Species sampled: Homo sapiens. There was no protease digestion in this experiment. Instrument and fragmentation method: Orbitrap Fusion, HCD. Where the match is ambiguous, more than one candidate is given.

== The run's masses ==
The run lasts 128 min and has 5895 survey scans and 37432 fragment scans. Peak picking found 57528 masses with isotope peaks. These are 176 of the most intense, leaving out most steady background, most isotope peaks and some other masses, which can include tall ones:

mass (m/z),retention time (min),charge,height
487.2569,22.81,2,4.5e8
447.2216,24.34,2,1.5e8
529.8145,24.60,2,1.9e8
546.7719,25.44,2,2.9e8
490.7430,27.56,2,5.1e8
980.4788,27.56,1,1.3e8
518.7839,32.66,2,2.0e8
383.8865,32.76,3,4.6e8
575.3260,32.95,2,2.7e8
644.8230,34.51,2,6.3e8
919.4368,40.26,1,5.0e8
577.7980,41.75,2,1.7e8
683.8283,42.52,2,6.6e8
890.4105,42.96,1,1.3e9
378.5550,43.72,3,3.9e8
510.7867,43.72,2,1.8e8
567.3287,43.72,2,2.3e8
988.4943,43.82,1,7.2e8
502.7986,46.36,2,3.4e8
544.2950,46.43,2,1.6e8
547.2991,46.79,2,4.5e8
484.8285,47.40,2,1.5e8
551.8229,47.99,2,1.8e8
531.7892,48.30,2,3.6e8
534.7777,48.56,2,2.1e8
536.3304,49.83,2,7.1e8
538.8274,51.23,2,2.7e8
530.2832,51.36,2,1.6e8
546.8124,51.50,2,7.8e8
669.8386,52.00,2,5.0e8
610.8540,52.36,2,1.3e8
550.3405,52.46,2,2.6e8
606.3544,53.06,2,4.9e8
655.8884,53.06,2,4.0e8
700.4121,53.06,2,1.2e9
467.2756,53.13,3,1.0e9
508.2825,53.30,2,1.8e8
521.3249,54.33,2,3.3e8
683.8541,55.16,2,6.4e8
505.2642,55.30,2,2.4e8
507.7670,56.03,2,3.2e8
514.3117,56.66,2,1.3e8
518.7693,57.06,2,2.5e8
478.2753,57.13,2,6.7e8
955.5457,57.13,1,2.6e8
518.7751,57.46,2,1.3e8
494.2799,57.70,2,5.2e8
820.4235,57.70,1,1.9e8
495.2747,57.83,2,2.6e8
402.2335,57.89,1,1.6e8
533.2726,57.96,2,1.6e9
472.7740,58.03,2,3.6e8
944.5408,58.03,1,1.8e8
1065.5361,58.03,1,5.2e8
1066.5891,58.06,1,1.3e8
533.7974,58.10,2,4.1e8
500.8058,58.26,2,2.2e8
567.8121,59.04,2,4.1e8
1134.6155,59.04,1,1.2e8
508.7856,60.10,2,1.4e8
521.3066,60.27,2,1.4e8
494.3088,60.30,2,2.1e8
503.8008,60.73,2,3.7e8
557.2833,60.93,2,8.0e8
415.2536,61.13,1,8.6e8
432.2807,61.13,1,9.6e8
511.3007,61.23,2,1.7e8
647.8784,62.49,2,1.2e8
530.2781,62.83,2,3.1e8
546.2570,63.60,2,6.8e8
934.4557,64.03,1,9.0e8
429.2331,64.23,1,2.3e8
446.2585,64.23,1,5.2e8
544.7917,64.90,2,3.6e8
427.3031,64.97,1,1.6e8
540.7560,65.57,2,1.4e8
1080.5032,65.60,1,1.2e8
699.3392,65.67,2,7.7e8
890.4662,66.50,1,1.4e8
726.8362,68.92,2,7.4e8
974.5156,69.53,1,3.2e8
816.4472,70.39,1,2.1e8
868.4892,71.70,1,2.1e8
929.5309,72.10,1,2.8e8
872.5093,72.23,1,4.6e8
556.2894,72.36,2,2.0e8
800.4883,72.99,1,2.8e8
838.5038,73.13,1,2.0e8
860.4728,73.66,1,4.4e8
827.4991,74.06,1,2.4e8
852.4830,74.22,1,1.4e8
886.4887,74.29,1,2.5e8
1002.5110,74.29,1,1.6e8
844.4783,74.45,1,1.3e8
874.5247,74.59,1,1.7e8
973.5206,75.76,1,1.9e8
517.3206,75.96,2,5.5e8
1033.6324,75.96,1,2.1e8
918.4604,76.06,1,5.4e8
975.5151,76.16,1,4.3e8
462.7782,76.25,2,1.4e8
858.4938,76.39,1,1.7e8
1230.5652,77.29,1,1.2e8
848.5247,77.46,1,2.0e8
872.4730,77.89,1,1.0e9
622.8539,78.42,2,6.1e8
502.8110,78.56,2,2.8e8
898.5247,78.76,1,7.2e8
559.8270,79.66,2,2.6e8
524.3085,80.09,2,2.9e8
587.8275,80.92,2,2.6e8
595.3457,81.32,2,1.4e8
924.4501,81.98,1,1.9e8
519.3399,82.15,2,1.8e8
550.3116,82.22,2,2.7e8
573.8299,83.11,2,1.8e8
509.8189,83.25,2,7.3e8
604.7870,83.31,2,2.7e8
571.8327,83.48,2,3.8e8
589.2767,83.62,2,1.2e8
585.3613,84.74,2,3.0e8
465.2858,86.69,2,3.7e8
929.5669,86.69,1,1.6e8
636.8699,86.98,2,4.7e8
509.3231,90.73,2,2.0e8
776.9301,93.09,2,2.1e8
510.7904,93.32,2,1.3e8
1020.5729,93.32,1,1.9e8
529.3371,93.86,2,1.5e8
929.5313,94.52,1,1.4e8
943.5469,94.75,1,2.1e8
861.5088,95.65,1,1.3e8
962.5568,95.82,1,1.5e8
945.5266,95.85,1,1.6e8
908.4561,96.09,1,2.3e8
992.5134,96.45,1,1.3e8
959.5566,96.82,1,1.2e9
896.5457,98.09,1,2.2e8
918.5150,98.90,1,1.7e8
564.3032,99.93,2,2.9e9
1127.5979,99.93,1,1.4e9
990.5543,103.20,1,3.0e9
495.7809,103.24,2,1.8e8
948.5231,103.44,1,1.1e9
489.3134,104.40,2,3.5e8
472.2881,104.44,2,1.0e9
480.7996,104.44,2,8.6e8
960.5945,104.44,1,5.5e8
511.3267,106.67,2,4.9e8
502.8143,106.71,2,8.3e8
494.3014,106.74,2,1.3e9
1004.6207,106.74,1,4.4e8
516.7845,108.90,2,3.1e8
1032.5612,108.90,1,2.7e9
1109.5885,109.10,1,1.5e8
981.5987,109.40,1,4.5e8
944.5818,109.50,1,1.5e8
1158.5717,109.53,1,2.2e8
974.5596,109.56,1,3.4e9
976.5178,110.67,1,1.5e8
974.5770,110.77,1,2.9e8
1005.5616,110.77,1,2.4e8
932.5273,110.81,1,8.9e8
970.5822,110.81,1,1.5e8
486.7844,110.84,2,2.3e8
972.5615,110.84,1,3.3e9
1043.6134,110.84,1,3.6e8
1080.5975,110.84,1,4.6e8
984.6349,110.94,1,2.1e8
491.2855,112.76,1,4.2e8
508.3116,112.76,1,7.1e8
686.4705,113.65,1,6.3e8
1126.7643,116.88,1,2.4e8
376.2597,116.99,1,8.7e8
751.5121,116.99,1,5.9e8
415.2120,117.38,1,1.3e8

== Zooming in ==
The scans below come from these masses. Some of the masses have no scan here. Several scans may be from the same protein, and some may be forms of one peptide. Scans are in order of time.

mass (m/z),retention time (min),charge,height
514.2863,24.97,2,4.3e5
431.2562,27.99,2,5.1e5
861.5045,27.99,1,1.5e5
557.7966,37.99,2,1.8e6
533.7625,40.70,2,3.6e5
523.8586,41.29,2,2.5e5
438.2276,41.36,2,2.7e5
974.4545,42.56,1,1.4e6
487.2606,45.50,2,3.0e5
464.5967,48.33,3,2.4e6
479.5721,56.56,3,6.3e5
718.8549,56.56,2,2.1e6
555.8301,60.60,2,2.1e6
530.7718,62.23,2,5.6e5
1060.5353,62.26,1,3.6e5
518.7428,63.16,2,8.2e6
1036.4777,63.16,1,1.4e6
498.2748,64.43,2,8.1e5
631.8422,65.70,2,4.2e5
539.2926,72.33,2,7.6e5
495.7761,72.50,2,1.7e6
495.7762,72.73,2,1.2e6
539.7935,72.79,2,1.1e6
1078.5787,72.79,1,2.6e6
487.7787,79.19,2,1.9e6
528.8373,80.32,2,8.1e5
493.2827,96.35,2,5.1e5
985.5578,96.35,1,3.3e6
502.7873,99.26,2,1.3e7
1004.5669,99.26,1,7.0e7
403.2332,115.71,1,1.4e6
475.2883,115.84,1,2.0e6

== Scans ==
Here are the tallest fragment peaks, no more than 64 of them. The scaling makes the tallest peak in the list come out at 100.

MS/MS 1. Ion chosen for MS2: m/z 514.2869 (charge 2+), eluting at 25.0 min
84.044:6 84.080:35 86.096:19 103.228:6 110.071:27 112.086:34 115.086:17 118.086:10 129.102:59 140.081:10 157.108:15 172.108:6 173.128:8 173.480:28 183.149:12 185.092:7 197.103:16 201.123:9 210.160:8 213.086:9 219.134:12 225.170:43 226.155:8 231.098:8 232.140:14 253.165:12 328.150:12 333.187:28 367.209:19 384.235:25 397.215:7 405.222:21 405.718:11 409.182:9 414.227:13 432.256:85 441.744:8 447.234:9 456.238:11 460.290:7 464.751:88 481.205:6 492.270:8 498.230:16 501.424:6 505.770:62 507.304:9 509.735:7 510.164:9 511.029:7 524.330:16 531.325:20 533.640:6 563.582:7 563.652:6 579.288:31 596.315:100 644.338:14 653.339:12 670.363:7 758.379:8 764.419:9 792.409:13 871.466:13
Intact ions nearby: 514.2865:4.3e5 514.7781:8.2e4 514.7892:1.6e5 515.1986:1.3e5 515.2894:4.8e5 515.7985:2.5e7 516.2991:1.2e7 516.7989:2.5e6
Ions assigned: y1 = 118.086; y2 = 219.134; y4 = 432.256; y6 = 644.338; y7 = 758.379; y8 = 871.466; b3 = 384.235; b5 = 596.315; b6 = 653.339; b7(2+) = 405.222; y2-18 = 201.123; b2-17 = 253.165; b3-17 = 367.209; b4-18(2+) = 232.140; b5-17 = 579.288; b7-17 = 792.409; b8-17(2+) = 447.234; parent-17(2+) = 505.770; int PD-28 = 185.092; int PD = 213.086; L/I immonium = 86.096; R-17 immonium = 112.086
Rank 1: RLNPDGRTV (prob. 99%)

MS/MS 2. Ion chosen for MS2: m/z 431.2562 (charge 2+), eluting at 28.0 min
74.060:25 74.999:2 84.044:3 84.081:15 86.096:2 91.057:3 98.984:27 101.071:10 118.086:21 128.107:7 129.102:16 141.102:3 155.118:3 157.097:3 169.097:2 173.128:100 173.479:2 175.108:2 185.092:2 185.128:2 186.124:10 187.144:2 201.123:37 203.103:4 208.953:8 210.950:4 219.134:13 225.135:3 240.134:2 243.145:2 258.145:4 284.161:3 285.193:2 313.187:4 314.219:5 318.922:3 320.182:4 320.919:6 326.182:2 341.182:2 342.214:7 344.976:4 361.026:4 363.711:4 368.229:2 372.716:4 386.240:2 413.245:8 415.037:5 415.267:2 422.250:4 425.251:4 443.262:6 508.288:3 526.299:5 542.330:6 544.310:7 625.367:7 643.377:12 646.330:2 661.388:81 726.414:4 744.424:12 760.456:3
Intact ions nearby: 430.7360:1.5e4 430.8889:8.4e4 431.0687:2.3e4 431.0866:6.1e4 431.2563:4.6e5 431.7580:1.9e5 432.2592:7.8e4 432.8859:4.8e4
Ions assigned: y1 = 118.086; y2 = 219.134; y3 = 320.182; y7 = 661.388; y8 = 760.456; b2 = 201.123; b3 = 258.145; b4 = 386.240; b5 = 443.262; b6 = 542.330; b7 = 643.377; b8 = 744.424; b8(2+) = 372.716; b3-18 = 240.134; b4-18 = 368.229; b5-18 = 425.251; b7-18 = 625.367; b7-18(2+) = 313.187; b8-18 = 726.414; b8-18(2+) = 363.711; a1 = 74.060; a2 = 173.128; a5 = 415.267; parent-18(2+) = 422.250; int VG-28 = 129.102; int VG = 157.097; int TT-28 = 175.108; int TT-18 = 185.092; int GK = 186.124; int TT = 203.103; int GKG = 243.145; int VGK = 285.193; int VGKG = 342.214; K-17 immonium = 84.081
Rank 1: TVGKGVTTV (prob. 99%)

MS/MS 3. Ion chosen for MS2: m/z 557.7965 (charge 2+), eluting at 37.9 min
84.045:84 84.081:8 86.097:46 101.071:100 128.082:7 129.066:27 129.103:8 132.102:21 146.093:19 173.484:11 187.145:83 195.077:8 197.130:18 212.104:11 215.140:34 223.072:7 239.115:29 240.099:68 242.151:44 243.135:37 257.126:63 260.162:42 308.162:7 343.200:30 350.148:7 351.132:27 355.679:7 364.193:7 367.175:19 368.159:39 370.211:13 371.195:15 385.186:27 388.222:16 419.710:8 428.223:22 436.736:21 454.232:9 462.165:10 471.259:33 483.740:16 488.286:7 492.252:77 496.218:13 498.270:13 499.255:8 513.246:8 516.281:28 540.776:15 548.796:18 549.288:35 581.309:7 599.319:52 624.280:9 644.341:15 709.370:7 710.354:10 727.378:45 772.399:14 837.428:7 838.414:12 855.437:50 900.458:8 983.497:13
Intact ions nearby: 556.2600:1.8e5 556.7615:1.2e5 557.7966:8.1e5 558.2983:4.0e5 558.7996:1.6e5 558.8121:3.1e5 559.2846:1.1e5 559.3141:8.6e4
Ions assigned: y1 = 132.102; y2 = 260.162; y3 = 388.222; y4 = 516.281; b2 = 257.126; b3 = 385.186; b4 = 498.270; b5 = 599.319; b6 = 727.378; b7 = 855.437; b8 = 983.497; y2-18 = 242.151; y2-17 = 243.135; y3-18 = 370.211; y3-17 = 371.195; y4-17 = 499.255; b2-18 = 239.115; b2-17 = 240.099; b3-18 = 367.175; b3-17 = 368.159; b5-18 = 581.309; b6-18 = 709.370; b6-17 = 710.354; b7-18 = 837.428; b7-17 = 838.414; a1 = 101.071; parent-18(2+) = 548.796; parent-17(2+) = 549.288; int LT-28 = 187.145; int LT-18 = 197.130; int LT = 215.140; int QLT = 343.200; int QQLT = 471.259; Q-17 immonium = 84.045; L/I immonium = 86.097
Rank 1: QQQLTQQQL (prob. 80%) or TLQQQQQQL (prob. 10%)

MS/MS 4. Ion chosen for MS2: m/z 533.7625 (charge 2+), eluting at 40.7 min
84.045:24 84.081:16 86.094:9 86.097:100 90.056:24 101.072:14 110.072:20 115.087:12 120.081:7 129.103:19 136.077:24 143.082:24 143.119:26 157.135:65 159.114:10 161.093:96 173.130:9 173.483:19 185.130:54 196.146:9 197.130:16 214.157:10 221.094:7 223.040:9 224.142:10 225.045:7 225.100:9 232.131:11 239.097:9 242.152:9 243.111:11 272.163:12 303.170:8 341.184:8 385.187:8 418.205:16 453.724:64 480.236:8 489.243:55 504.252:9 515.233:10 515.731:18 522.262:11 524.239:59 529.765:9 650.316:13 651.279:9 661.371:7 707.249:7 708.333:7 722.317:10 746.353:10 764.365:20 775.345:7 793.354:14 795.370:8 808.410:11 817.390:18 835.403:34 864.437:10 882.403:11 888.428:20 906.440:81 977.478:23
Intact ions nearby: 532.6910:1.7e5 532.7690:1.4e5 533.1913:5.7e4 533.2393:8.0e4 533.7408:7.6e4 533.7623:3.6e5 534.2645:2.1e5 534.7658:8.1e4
Ions assigned: y1 = 90.056; y2 = 161.093; y3 = 232.131; y4 = 303.170; y8 = 708.333; y9 = 795.370; y10 = 882.403; b2 = 185.130; b3 = 272.163; b5 = 522.262; b8 = 764.365; b9 = 835.403; b10 = 906.440; b11 = 977.478; y2-18 = 143.082; b4-18 = 341.184; b5-18 = 504.252; b8-18 = 746.353; b9-18 = 817.390; b10-18 = 888.428; a2 = 157.135; int YG = 221.094; int GGQ = 243.111; Q-17 immonium = 84.045; L/I immonium = 86.097; Q immonium = 101.072; Y immonium = 136.077
Rank 1: ALSSYGGQAAAA (prob. 99%)

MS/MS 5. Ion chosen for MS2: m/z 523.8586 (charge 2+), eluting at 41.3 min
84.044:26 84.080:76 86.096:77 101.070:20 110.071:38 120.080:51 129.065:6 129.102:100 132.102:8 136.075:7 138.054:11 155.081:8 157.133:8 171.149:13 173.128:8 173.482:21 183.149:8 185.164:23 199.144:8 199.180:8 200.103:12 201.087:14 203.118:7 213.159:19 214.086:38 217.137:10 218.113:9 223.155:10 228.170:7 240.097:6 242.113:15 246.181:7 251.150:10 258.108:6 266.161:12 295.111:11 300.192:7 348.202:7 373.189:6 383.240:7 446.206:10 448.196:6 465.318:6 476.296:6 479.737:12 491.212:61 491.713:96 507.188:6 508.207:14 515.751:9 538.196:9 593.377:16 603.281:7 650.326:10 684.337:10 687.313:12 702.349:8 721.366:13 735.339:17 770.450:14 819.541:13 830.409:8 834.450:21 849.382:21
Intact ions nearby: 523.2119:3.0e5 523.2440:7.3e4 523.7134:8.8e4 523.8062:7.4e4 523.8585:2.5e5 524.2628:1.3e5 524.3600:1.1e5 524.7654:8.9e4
Ions assigned: y2 = 246.181; y3 = 383.240; y5 = 593.377; y7 = 819.541; b2 = 228.170; b8(2+) = 465.318; K-17 immonium = 84.080; L/I immonium = 86.096; H immonium = 110.071
Rank 1: KVLLPLHKV (prob. 90%)

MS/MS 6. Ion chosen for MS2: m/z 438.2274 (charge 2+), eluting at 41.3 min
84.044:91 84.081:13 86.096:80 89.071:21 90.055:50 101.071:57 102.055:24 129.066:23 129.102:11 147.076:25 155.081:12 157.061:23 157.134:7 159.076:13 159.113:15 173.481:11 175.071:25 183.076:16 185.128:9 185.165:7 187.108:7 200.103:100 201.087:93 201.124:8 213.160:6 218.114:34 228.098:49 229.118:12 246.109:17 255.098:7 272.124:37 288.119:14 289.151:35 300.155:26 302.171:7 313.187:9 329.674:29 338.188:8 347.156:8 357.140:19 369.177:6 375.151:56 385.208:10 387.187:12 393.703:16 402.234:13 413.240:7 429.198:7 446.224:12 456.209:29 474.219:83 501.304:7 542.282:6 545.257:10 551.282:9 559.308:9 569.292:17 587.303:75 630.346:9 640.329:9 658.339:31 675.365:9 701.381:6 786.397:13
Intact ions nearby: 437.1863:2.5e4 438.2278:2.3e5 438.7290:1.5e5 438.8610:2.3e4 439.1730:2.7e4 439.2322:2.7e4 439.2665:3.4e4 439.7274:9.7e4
Ions assigned: y1 = 90.055; y2 = 218.114; y3 = 289.151; y4 = 402.234; y5 = 501.304; y6 = 630.346; y7 = 701.381; b2 = 175.071; b3 = 246.109; b4 = 375.151; b5 = 474.219; b6 = 587.303; b7 = 658.339; b8 = 786.397; y2-18 = 200.103; y2-17 = 201.087; y3-17 = 272.124; y4-17 = 385.208; b2-18 = 157.061; b3-18 = 228.098; b4-18 = 357.140; b5-18 = 456.209; b6-18 = 569.292; b7-18 = 640.329; a2 = 147.076; a4 = 347.156; a5 = 446.224; a6 = 559.308; int IA-28 = 157.134; int SA = 159.076; int IA = 185.128; int VI-28 = 185.165; int EV-28 = 201.124; int VI = 213.160; int EV = 229.118; int SAE = 288.119; int AEV = 300.155; int IAQ = 313.187; int SAEV = 387.187; int AEVI = 413.240; E-18 immonium = 84.044; L/I immonium = 86.096; Q immonium = 101.071; E immonium = 102.055
Rank 1: SSAEVIAQA (prob. 99%)

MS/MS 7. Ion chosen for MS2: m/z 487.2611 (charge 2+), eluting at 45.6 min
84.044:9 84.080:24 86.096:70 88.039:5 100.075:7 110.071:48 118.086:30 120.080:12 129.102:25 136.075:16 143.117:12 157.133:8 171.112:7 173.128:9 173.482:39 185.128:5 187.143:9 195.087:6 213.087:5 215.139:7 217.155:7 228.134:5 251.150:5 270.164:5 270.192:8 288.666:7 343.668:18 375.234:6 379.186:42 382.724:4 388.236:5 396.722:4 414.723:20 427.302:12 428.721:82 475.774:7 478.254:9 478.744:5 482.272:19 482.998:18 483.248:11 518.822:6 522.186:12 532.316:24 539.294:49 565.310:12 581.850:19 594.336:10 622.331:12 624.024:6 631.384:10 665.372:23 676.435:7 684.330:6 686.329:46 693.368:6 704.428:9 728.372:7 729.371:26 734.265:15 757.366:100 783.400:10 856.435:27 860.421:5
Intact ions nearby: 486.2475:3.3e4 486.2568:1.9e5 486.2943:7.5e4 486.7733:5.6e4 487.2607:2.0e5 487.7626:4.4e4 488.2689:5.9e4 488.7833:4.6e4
Ions assigned: y1 = 118.086; y2 = 217.155; b2 = 270.192; b4 = 482.272; b5 = 539.294; b6 = 686.329; b6(2+) = 343.668; b7 = 757.366; b7(2+) = 379.186; b8 = 856.435; b8(2+) = 428.721; y1-18 = 100.075; b6-64 = 622.331; b7-64 = 693.368; a7 = 729.371; parent-18(2+) = 478.254; parent-17(2+) = 478.744; int AV-28 = 143.117; int AV = 171.112; int PD = 213.087; L/I immonium = 86.096; D immonium = 88.039
Rank 1: RLPDGM(ox)AVV (prob. 95%)

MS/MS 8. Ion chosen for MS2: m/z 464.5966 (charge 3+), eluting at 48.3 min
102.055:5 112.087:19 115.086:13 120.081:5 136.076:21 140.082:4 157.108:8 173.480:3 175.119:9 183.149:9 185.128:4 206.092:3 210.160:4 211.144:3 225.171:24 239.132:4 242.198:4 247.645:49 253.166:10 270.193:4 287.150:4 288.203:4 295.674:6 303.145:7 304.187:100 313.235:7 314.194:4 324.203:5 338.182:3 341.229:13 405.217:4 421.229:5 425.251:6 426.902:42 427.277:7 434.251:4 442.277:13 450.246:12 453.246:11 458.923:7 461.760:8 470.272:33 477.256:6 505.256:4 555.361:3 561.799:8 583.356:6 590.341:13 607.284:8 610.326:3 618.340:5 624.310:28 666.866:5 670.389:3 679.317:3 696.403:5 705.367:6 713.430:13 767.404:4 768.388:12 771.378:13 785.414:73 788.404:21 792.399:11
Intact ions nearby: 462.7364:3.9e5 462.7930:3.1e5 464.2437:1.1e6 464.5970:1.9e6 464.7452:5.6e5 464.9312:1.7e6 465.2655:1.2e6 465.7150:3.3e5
Ions assigned: y2 = 288.203; y4(2+) = 304.187; y6(2+) = 405.217; y7(2+) = 461.760; y9(2+) = 561.799; y10(2+) = 618.340; b2 = 270.193; b3 = 341.229; b4 = 470.272; b5 = 583.356; b6 = 670.389; b7 = 785.414; y3-17 = 427.277; y4-17 = 590.341; y4-17(2+) = 295.674; y5-17 = 705.367; y6-17 = 792.399; b2-17 = 253.166; b3-17 = 324.203; b4-17 = 453.246; b7-18 = 767.404; b7-17 = 768.388; a2 = 242.198; a3 = 313.235; a4 = 442.277; a5 = 555.361; parent-17(3+) = 458.923; int LA = 185.128; E immonium = 102.055; R-17 immonium = 112.087; Y immonium = 136.076
Rank 1: RLAELSDYRRL (prob. 99%)

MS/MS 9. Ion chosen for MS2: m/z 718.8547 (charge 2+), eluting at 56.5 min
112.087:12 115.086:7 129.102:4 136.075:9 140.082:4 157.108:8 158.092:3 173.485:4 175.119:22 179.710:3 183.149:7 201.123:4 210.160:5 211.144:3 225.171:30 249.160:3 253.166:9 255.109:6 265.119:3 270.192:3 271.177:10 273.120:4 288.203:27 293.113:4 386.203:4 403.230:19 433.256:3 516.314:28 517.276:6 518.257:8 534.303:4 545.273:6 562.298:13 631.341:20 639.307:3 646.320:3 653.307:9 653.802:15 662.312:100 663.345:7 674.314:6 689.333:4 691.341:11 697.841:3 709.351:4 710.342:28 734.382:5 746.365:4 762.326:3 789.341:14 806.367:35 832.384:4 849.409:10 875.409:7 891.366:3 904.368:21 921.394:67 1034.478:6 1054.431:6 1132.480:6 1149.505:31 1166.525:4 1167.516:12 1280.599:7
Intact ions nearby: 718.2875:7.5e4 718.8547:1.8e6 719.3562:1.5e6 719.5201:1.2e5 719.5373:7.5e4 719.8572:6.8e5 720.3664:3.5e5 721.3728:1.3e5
Ions assigned: y2 = 288.203; y3 = 403.230; y4 = 516.314; y5 = 631.341; y6 = 746.365; y7 = 875.409; y9 = 1167.516; y10 = 1280.599; b2 = 270.192; b3 = 433.256; b4 = 562.298; b5 = 691.341; b6 = 806.367; b7 = 921.394; b8 = 1034.478; b9 = 1149.505; b10(2+) = 653.307; y2-17 = 271.177; y3-17 = 386.203; b2-17 = 253.166; b4-17 = 545.273; b5-17 = 674.314; b6-17 = 789.341; b7-17 = 904.368; b9-17 = 1132.480; a4 = 534.303; a5 = 663.345; parent-17(2+) = 710.342; int YE-28 = 265.119; int YE = 293.113; R-17 immonium = 112.087; Y immonium = 136.075
Rank 1: RLYEEDDLDRL (prob. 99%)

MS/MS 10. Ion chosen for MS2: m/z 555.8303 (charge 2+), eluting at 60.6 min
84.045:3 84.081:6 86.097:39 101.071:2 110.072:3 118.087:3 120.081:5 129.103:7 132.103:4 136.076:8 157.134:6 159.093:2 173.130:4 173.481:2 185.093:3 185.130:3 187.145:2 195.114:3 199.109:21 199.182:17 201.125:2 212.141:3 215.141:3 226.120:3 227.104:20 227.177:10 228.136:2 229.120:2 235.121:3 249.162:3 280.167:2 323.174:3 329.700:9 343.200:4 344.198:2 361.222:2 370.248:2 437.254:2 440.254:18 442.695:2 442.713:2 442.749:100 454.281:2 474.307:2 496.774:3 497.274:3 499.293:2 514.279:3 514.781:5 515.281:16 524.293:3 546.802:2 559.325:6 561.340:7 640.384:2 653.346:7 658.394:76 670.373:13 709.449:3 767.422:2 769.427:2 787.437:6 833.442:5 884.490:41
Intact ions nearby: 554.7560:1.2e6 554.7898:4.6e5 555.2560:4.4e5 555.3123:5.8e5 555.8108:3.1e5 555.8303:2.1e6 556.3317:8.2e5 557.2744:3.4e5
Ions assigned: y1 = 118.087; y3 = 361.222; y4 = 474.307; y5 = 561.340; y6 = 658.394; y6(2+) = 329.700; y7 = 787.437; y8 = 884.490; y8(2+) = 442.749; y9(2+) = 499.293; b2 = 227.177; y3-17 = 344.198; y6-18 = 640.384; y7-18 = 769.427; a2 = 199.182; int SI-28 = 173.130; int PS = 185.093; int PE-28 = 199.109; int SI = 201.125; int PE = 227.104; int PSIR = 454.281; E-18 immonium = 84.045; L/I immonium = 86.097
Rank 1: LLPEPSIRSV (prob. 99%)

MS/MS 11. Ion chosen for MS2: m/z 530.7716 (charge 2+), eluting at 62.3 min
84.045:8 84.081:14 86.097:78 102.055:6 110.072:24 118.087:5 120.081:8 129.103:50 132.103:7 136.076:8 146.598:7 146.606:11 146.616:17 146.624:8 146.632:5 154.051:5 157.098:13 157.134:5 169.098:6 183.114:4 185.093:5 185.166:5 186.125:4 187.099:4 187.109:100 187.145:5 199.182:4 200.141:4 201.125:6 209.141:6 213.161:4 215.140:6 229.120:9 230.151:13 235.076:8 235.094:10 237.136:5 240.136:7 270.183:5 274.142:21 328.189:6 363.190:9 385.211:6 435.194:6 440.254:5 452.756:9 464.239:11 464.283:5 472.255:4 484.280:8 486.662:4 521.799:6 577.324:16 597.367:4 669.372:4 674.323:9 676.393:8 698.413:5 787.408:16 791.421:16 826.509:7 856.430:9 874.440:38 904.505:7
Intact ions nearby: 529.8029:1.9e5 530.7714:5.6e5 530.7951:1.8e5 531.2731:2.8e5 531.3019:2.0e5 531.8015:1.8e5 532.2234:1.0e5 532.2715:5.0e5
Ions assigned: y2 = 187.109; y3 = 274.142; b2 = 235.076; b4 = 435.194; b7 = 674.323; b8 = 787.408; b9 = 874.440; y2-18 = 169.098; y5-18 = 440.254; b9-18 = 856.430; int PAA = 240.136; L/I immonium = 86.097
Rank 1: SM(ox)LSPAALSPA (prob. 99%)

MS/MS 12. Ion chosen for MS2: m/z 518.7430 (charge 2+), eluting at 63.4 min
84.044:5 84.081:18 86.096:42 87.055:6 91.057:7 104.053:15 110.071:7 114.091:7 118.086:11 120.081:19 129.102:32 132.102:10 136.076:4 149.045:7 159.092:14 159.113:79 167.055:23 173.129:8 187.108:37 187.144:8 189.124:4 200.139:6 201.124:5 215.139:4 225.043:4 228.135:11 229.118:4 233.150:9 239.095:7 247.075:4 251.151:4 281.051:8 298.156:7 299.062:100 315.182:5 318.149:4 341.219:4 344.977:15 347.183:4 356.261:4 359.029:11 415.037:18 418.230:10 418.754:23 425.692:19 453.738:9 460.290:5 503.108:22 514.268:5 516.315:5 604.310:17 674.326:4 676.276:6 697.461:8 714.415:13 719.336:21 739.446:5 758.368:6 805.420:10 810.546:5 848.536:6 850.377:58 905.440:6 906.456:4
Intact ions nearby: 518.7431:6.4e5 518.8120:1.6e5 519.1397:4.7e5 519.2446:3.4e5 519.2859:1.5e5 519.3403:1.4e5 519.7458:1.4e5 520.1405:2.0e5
Ions assigned: y1 = 118.086; y4 = 418.230; y5 = 604.310; y6 = 719.336; y7 = 850.377; y7(2+) = 425.692; b2 = 187.108; b3 = 318.149; a2 = 159.113; K-17 immonium = 84.081; M immonium = 104.053; W immonium = 159.092
Rank 1: SVMDWKDGV (prob. 99%)

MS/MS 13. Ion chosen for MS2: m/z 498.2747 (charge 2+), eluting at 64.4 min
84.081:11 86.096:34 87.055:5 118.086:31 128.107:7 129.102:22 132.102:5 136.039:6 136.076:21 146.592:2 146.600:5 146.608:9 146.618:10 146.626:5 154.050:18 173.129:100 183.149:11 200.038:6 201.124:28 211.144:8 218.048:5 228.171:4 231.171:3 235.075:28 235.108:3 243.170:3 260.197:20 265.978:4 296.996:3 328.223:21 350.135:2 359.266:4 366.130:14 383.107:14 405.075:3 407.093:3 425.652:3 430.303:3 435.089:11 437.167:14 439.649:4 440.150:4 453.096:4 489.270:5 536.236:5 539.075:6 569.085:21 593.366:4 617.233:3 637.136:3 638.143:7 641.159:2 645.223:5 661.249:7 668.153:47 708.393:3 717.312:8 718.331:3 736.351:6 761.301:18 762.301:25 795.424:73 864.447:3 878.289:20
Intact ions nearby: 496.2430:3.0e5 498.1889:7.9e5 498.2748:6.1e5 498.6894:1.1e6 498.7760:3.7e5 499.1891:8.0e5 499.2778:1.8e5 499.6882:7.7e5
Ions assigned: y1 = 132.102; y2 = 260.197; y3 = 359.266; y4 = 430.303; y5 = 593.366; y6 = 708.393; y7 = 795.424; b2 = 201.124; b7 = 736.351; b8 = 864.447; y2-17 = 243.170; a2 = 173.129; parent-18(2+) = 489.270; int DYA = 350.135; int SDY = 366.130; int SDYA = 437.167; K-17 immonium = 84.081; L/I immonium = 86.096; Y immonium = 136.076
Rank 1: SISDYAVKI (prob. 99%)

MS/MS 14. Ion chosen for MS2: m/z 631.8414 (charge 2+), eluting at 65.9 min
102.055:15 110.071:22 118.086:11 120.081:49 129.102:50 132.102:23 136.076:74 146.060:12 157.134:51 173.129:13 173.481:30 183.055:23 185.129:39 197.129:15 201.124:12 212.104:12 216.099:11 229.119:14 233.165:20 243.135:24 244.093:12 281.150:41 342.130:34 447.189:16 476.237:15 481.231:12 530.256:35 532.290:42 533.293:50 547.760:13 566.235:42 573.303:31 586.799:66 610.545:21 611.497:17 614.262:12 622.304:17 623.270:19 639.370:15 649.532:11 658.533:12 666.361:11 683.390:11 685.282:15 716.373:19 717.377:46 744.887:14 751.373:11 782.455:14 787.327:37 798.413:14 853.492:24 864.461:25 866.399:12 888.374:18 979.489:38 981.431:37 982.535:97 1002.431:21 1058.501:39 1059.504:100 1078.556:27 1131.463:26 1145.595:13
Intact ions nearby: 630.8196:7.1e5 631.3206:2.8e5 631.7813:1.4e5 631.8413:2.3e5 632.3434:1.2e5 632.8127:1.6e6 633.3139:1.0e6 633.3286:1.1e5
Ions assigned: y1 = 118.086; y2 = 281.150; y4 = 481.231; y7 = 864.461; y8 = 979.489; y9 = 1078.556; b2 = 185.129; b6 = 683.390; b7 = 782.455; b8 = 853.492; b9 = 982.535; b10 = 1145.595; b10(2+) = 573.303; b6-17 = 666.361; a2 = 157.134; E immonium = 102.055; Y immonium = 136.076
Rank 1: ALVDQRVAEYV (prob. 99%)

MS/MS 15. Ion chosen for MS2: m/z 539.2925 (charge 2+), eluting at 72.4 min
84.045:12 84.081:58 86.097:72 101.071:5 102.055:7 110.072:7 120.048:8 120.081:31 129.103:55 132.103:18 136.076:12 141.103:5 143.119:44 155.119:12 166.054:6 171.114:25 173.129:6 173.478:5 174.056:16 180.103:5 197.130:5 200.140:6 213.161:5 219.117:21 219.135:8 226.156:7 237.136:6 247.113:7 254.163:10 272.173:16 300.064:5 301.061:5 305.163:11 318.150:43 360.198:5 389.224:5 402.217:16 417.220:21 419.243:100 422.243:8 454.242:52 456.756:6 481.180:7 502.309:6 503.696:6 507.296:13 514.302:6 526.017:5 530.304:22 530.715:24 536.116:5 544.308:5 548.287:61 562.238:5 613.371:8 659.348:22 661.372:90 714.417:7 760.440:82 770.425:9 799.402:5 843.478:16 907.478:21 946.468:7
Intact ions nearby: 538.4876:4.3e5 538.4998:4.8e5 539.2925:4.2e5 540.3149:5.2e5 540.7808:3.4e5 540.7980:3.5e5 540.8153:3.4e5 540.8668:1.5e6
Ions assigned: y3 = 419.243; y4 = 548.287; y5 = 661.372; y6 = 760.440; y7 = 907.478; y7(2+) = 454.242; b2 = 171.114; b3 = 318.150; b4 = 417.220; b5 = 530.304; b6 = 659.348; b8(2+) = 456.756; y2-17 = 305.163; y3-17 = 402.217; y7-64 = 843.478; y7-64(2+) = 422.243; a2 = 143.119; a4 = 389.224; a5 = 502.309; parent-64(2+) = 507.296; int VL = 213.161; int M(ox)V-28 = 219.117; int M(ox)V = 247.113; int PR = 254.163; int LM(ox)V = 360.198; E-18 immonium = 84.045; L/I immonium = 86.097; E immonium = 102.055; F immonium = 120.081
Rank 1: GLM(ox)VLEPRF (prob. 99%)

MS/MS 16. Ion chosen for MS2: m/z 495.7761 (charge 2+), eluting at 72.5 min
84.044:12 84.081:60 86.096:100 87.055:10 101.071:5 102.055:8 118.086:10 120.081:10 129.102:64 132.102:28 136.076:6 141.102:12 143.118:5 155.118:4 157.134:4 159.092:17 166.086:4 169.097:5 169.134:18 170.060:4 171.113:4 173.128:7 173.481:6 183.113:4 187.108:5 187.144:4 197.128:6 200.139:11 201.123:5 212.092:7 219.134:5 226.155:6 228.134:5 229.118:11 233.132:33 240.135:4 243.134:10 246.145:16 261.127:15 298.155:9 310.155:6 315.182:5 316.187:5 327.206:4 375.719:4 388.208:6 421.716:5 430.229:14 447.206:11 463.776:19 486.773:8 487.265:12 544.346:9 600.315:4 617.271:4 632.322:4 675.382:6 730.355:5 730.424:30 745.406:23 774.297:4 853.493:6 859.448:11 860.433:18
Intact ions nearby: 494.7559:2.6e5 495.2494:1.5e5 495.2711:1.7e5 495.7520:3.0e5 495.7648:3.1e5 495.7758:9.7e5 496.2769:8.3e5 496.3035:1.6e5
Ions assigned: y1 = 132.102; y2 = 246.145; y5 = 544.346; y6 = 730.424; b2 = 261.127; b3 = 447.206; b5 = 632.322; b6 = 745.406; b7 = 859.448; b7(2+) = 430.229; y2-18 = 228.134; y2-17 = 229.118; b2-64 = 197.128; b7-17(2+) = 421.716; a2 = 233.132; parent-64(2+) = 463.776; parent-18(2+) = 486.773; parent-17(2+) = 487.265; int GI-28 = 143.118; int GI = 171.113; int WK = 315.182; K-17 immonium = 84.081; L/I immonium = 86.096; N immonium = 87.055; W immonium = 159.092
Rank 1: M(ox)LWKGINL (prob. 95%)

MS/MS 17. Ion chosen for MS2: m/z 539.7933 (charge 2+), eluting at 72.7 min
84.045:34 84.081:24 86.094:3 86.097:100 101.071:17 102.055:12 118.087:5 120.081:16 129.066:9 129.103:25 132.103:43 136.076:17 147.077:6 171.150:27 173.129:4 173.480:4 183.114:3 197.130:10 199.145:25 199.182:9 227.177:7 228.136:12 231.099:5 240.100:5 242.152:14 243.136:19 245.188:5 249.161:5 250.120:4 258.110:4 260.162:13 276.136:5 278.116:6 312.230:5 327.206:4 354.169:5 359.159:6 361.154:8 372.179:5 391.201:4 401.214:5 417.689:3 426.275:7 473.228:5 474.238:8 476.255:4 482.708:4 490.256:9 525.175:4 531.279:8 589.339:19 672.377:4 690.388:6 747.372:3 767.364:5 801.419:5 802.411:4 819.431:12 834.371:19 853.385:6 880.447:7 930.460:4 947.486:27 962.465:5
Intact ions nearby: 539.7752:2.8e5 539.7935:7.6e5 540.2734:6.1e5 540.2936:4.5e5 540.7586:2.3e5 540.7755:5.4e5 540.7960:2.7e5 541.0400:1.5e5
Ions assigned: y1 = 132.103; y2 = 260.162; y4 = 490.256; y6 = 767.364; y7 = 880.447; b2 = 199.145; b3 = 312.230; b4 = 426.275; b5 = 589.339; b6 = 690.388; b7 = 819.431; b8 = 947.486; y2-18 = 242.152; y2-17 = 243.136; y3-17 = 372.179; y4-17 = 473.228; b6-18 = 672.377; b7-18 = 801.419; b7-17 = 802.411; b8-17 = 930.460; a2 = 171.150; parent-17(2+) = 531.279; int IN = 228.136; int TE = 231.099; int EQ-18 = 240.100; int NY-28 = 250.120; int EQ = 258.110; int NY = 278.116; int VIN = 327.206; int TEQ = 359.159; int INY = 391.201; E-18 immonium = 84.045; L/I immonium = 86.097; Q immonium = 101.071; E immonium = 102.055; Y immonium = 136.076
Rank 1: VVINYTEQL (prob. 99%)

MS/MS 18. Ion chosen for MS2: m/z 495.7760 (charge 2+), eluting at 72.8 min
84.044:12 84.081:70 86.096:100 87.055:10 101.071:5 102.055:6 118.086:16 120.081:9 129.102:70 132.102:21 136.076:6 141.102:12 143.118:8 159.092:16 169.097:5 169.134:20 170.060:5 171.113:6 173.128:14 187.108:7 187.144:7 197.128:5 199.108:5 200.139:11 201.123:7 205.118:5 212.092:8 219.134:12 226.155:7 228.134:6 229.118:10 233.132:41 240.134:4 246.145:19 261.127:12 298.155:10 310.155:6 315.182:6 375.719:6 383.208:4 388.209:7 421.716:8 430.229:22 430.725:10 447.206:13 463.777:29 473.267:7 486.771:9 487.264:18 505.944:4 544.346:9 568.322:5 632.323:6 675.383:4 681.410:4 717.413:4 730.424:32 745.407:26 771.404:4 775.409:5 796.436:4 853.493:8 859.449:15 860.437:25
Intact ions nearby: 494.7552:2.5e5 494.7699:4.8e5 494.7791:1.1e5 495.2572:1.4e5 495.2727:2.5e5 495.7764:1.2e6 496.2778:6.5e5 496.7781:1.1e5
The same precursor as scan 16 and at about the same time. Shared peaks include scan 16's b5, b6, b7, b7(2+), y1, y2, y5 and y6.
Ions assigned: y1 = 132.102; y2 = 246.145; y5 = 544.346; y6 = 730.424; b2 = 261.127; b3 = 447.206; b5 = 632.323; b6 = 745.407; b7 = 859.449; b7(2+) = 430.229; y2-18 = 228.134; y2-17 = 229.118; b2-64 = 197.128; b3-64 = 383.208; b5-64 = 568.322; b6-64 = 681.410; b7-17(2+) = 421.716; a2 = 233.132; a6 = 717.413; parent-64(2+) = 463.777; parent-18(2+) = 486.771; parent-17(2+) = 487.264; int GI-28 = 143.118; int GI = 171.113; int WK = 315.182; K-17 immonium = 84.081; L/I immonium = 86.096; N immonium = 87.055; W immonium = 159.092
Rank 1: M(ox)LWKGINL (prob. 98%)

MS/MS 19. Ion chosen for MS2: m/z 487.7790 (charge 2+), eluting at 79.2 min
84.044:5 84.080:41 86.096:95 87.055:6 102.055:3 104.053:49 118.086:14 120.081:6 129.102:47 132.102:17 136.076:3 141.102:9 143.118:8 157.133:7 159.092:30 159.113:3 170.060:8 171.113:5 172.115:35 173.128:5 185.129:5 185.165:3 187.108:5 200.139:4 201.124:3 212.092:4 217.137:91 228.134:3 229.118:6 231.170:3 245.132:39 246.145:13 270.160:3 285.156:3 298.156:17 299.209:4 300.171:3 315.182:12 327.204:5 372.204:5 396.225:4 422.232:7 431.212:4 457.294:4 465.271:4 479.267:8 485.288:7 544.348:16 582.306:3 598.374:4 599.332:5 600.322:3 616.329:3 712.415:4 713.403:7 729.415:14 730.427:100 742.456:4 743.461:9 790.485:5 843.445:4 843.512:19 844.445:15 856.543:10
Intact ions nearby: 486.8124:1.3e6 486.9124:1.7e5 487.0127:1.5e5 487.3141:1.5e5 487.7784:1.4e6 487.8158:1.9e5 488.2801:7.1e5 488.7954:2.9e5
Relative to scan 18, this peptide measures about 15.99 Da lighter. The peaks in common include scan 18's y1, y2, y5 and y6. Moved by the same mass, divided by the ion's charge: that scan's b2 to 245.132, b3 to 431.212, b5 to 616.329, b6 to 729.415, b7(2+) to 422.232.
Ions assigned: y1 = 132.102; y2 = 246.145; y5 = 544.348; y6 = 730.427; y7 = 843.512; b2 = 245.132; b3 = 431.212; b5 = 616.329; b6 = 729.415; b7(2+) = 422.232; y2-18 = 228.134; y2-17 = 229.118; y6-17 = 713.403; a2 = 217.137; parent-17(2+) = 479.267; int GI-28 = 143.118; int GI = 171.113; int GIN = 285.156; int KGI = 299.209; int LW = 300.171; int WK = 315.182; int WKG = 372.204; int LWKG = 485.288; K-17 immonium = 84.080; L/I immonium = 86.096; N immonium = 87.055; M immonium = 104.053; W immonium = 159.092
Rank 1: MLWKGINL (prob. 99%)

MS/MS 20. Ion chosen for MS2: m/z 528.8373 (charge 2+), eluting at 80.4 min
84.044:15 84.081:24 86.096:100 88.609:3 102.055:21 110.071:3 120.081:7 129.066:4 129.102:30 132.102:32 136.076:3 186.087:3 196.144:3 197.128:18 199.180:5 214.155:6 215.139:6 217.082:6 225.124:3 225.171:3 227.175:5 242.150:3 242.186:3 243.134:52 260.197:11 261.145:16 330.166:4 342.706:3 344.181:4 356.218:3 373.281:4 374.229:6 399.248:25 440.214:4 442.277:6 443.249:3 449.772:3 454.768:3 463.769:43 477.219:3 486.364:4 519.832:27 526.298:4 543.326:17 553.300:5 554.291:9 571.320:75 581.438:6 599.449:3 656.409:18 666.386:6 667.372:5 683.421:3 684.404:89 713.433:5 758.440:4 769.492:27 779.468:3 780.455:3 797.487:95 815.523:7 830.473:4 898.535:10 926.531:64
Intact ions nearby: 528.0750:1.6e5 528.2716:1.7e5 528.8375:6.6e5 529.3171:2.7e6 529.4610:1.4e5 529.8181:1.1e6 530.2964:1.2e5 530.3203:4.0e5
Ions assigned: y1 = 132.102; y2 = 260.197; y3 = 373.281; y4 = 486.364; y5 = 599.449; y7 = 815.523; b2 = 242.150; y2-18 = 242.186; b2-17 = 225.124; b4-18 = 440.214; b5-18 = 553.300; b6-18 = 666.386; b6-17 = 667.372; b7-18 = 779.468; b7-17 = 780.455; a2 = 214.155; parent-18(2+) = 519.832; int II-28 = 199.180; int EI-28 = 215.139; int SE = 217.082; int II = 227.175; int EI = 243.134; int ISE = 330.166; int EII = 356.218; int ISEI = 443.249; E-18 immonium = 84.044; K-17 immonium = 84.081; L/I immonium = 86.096; E immonium = 102.055
Rank 1: QISEIIIKL (prob. 99%)

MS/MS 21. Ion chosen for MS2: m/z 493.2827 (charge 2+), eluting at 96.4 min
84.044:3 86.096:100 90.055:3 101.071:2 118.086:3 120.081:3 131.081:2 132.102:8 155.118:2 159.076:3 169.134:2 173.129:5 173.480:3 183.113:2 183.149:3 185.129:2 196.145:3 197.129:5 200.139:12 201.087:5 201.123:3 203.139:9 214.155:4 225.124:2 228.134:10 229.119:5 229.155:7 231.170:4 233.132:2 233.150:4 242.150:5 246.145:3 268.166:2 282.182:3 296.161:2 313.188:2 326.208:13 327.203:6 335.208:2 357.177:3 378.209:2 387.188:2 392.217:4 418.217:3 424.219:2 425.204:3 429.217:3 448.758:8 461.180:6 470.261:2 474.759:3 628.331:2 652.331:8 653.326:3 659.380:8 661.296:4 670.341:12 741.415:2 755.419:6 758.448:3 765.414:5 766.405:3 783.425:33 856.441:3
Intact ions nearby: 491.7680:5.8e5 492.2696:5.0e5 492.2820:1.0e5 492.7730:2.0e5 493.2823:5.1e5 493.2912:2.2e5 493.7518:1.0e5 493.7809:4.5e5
Ions assigned: y1 = 90.055; y2 = 203.139; b2 = 242.150; b3 = 313.188; b6 = 670.341; b7 = 783.425; y2-18 = 185.129; b2-17 = 225.124; b3-17 = 296.161; b4-18 = 424.219; b4-17 = 425.204; b6-18 = 652.331; b7-18 = 765.414; b7-17 = 766.405; a1 = 101.071; a2 = 214.155; int AE = 201.087; int LD-28 = 201.123; int LD = 229.119; E-18 immonium = 84.044; L/I immonium = 86.096
Rank 1: QLAELDLLA (prob. 99%)

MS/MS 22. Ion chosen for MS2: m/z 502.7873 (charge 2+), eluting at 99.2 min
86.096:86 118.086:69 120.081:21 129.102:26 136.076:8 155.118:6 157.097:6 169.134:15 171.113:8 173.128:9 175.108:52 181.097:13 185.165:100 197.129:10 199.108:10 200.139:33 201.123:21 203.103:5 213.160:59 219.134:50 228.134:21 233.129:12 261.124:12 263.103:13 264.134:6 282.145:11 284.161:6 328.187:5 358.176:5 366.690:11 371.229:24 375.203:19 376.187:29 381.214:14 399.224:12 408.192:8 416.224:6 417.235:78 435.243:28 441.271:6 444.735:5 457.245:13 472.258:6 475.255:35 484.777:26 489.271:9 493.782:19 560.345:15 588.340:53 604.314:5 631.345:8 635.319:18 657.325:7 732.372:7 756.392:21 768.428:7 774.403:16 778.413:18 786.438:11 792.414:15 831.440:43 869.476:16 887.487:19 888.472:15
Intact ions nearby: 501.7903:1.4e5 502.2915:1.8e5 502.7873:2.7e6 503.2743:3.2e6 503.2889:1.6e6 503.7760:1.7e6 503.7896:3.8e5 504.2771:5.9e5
Ions assigned: y1 = 118.086; y2 = 219.134; y4 = 417.235; y7 = 792.414; b2 = 213.160; b4 = 475.255; b5 = 588.340; b7 = 786.438; b8 = 887.487; y2-18 = 201.123; y4-18 = 399.224; y7-18 = 774.403; b4-18 = 457.245; b7-18 = 768.428; b8-18 = 869.476; a2 = 185.165; a5 = 560.345; parent-18(2+) = 493.782; int PT-28 = 171.113; int PT-18 = 181.097; int PT = 199.108; int TT = 203.103; int FD = 263.103; int IFD = 376.187; int IFDL = 489.271; L/I immonium = 86.096; F immonium = 120.081
Rank 1: VIFDLPTTV (prob. 99%)
Likely co-fragmented peptide: NIFPYPVGV, 2+, precursor 503.27. Ions: y2 = 175.108; b2 = 228.134; y4 = 371.229; b3 = 375.203; b4 = 472.258; y6 = 631.345; b5 = 635.319; b6 = 732.372; y7 = 778.413; b7 = 831.440

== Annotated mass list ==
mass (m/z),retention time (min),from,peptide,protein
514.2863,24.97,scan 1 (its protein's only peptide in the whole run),RLNPDGRTV,DNAJB5 (rests on one peptide)
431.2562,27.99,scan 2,TVGKGVTTV,MYCBP2
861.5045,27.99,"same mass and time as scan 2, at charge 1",TVGKGVTTV,MYCBP2
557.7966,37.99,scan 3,QQQLTQQQL (uncertain),-
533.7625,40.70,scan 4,ALSSYGGQAAAA,RBM14
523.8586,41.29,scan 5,KVLLPLHKV,PPP2R5C
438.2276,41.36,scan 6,SSAEVIAQA,DPYSL2
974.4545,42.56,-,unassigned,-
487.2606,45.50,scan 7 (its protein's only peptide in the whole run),RLPDGM(ox)AVV,NAV2 (rests on one peptide)
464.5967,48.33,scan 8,RLAELSDYRRL,RBM14
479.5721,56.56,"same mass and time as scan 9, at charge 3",RLYEEDDLDRL,PPFIBP1
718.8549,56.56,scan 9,RLYEEDDLDRL,PPFIBP1
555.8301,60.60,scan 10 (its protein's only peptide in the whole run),LLPEPSIRSV,GRK2 (rests on one peptide)
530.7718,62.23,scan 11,SM(ox)LSPAALSPA,SUPT20H
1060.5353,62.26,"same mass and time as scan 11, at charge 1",SM(ox)LSPAALSPA,SUPT20H
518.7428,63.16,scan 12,SVMDWKDGV,L3MBTL3
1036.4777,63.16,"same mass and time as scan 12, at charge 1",SVMDWKDGV,L3MBTL3
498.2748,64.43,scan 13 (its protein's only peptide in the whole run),SISDYAVKI,PRMT1 (rests on one peptide)
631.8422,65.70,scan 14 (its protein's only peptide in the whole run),ALVDQRVAEYV,POGK (rests on one peptide)
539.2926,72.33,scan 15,GLM(ox)VLEPRF,PPFIBP1
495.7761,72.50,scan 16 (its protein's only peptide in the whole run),M(ox)LWKGINL,RHBDD1 (rests on one peptide)
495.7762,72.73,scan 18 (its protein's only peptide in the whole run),M(ox)LWKGINL,RHBDD1 (rests on one peptide)
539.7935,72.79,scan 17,VVINYTEQL,MAP3K1
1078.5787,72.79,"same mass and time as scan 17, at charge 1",VVINYTEQL,MAP3K1
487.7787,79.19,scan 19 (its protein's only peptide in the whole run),MLWKGINL,RHBDD1 (rests on one peptide)
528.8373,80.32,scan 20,QISEIIIKL,MYCBP2
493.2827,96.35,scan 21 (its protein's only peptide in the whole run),QLAELDLLA,RWDD2B (rests on one peptide)
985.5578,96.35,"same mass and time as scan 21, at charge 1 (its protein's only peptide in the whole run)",QLAELDLLA,RWDD2B (rests on one peptide)
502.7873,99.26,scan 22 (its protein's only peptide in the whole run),VIFDLPTTV,KATNIP (rests on one peptide)
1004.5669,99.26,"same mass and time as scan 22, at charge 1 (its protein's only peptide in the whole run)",VIFDLPTTV,KATNIP (rests on one peptide)
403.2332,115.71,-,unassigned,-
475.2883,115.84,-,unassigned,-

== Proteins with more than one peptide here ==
- Scans 2 and 20: 2 peptides of E3 ubiquitin-protein ligase MYCBP2 (MYCBP2, O75592). These scans cover residues 4135-4143 and 4170-4178 of its 4678 residues.
- Scans 4 and 8: 2 peptides of RNA-binding protein 14 (RBM14, Q96PK6). These scans cover residues 314-325 and 607-617 of its 669 residues.
- Scans 9 and 15: 2 peptides of Liprin-beta-1 (PPFIBP1, Q86W92). These scans cover residues 836-844 and 949-959 of its 1011 residues.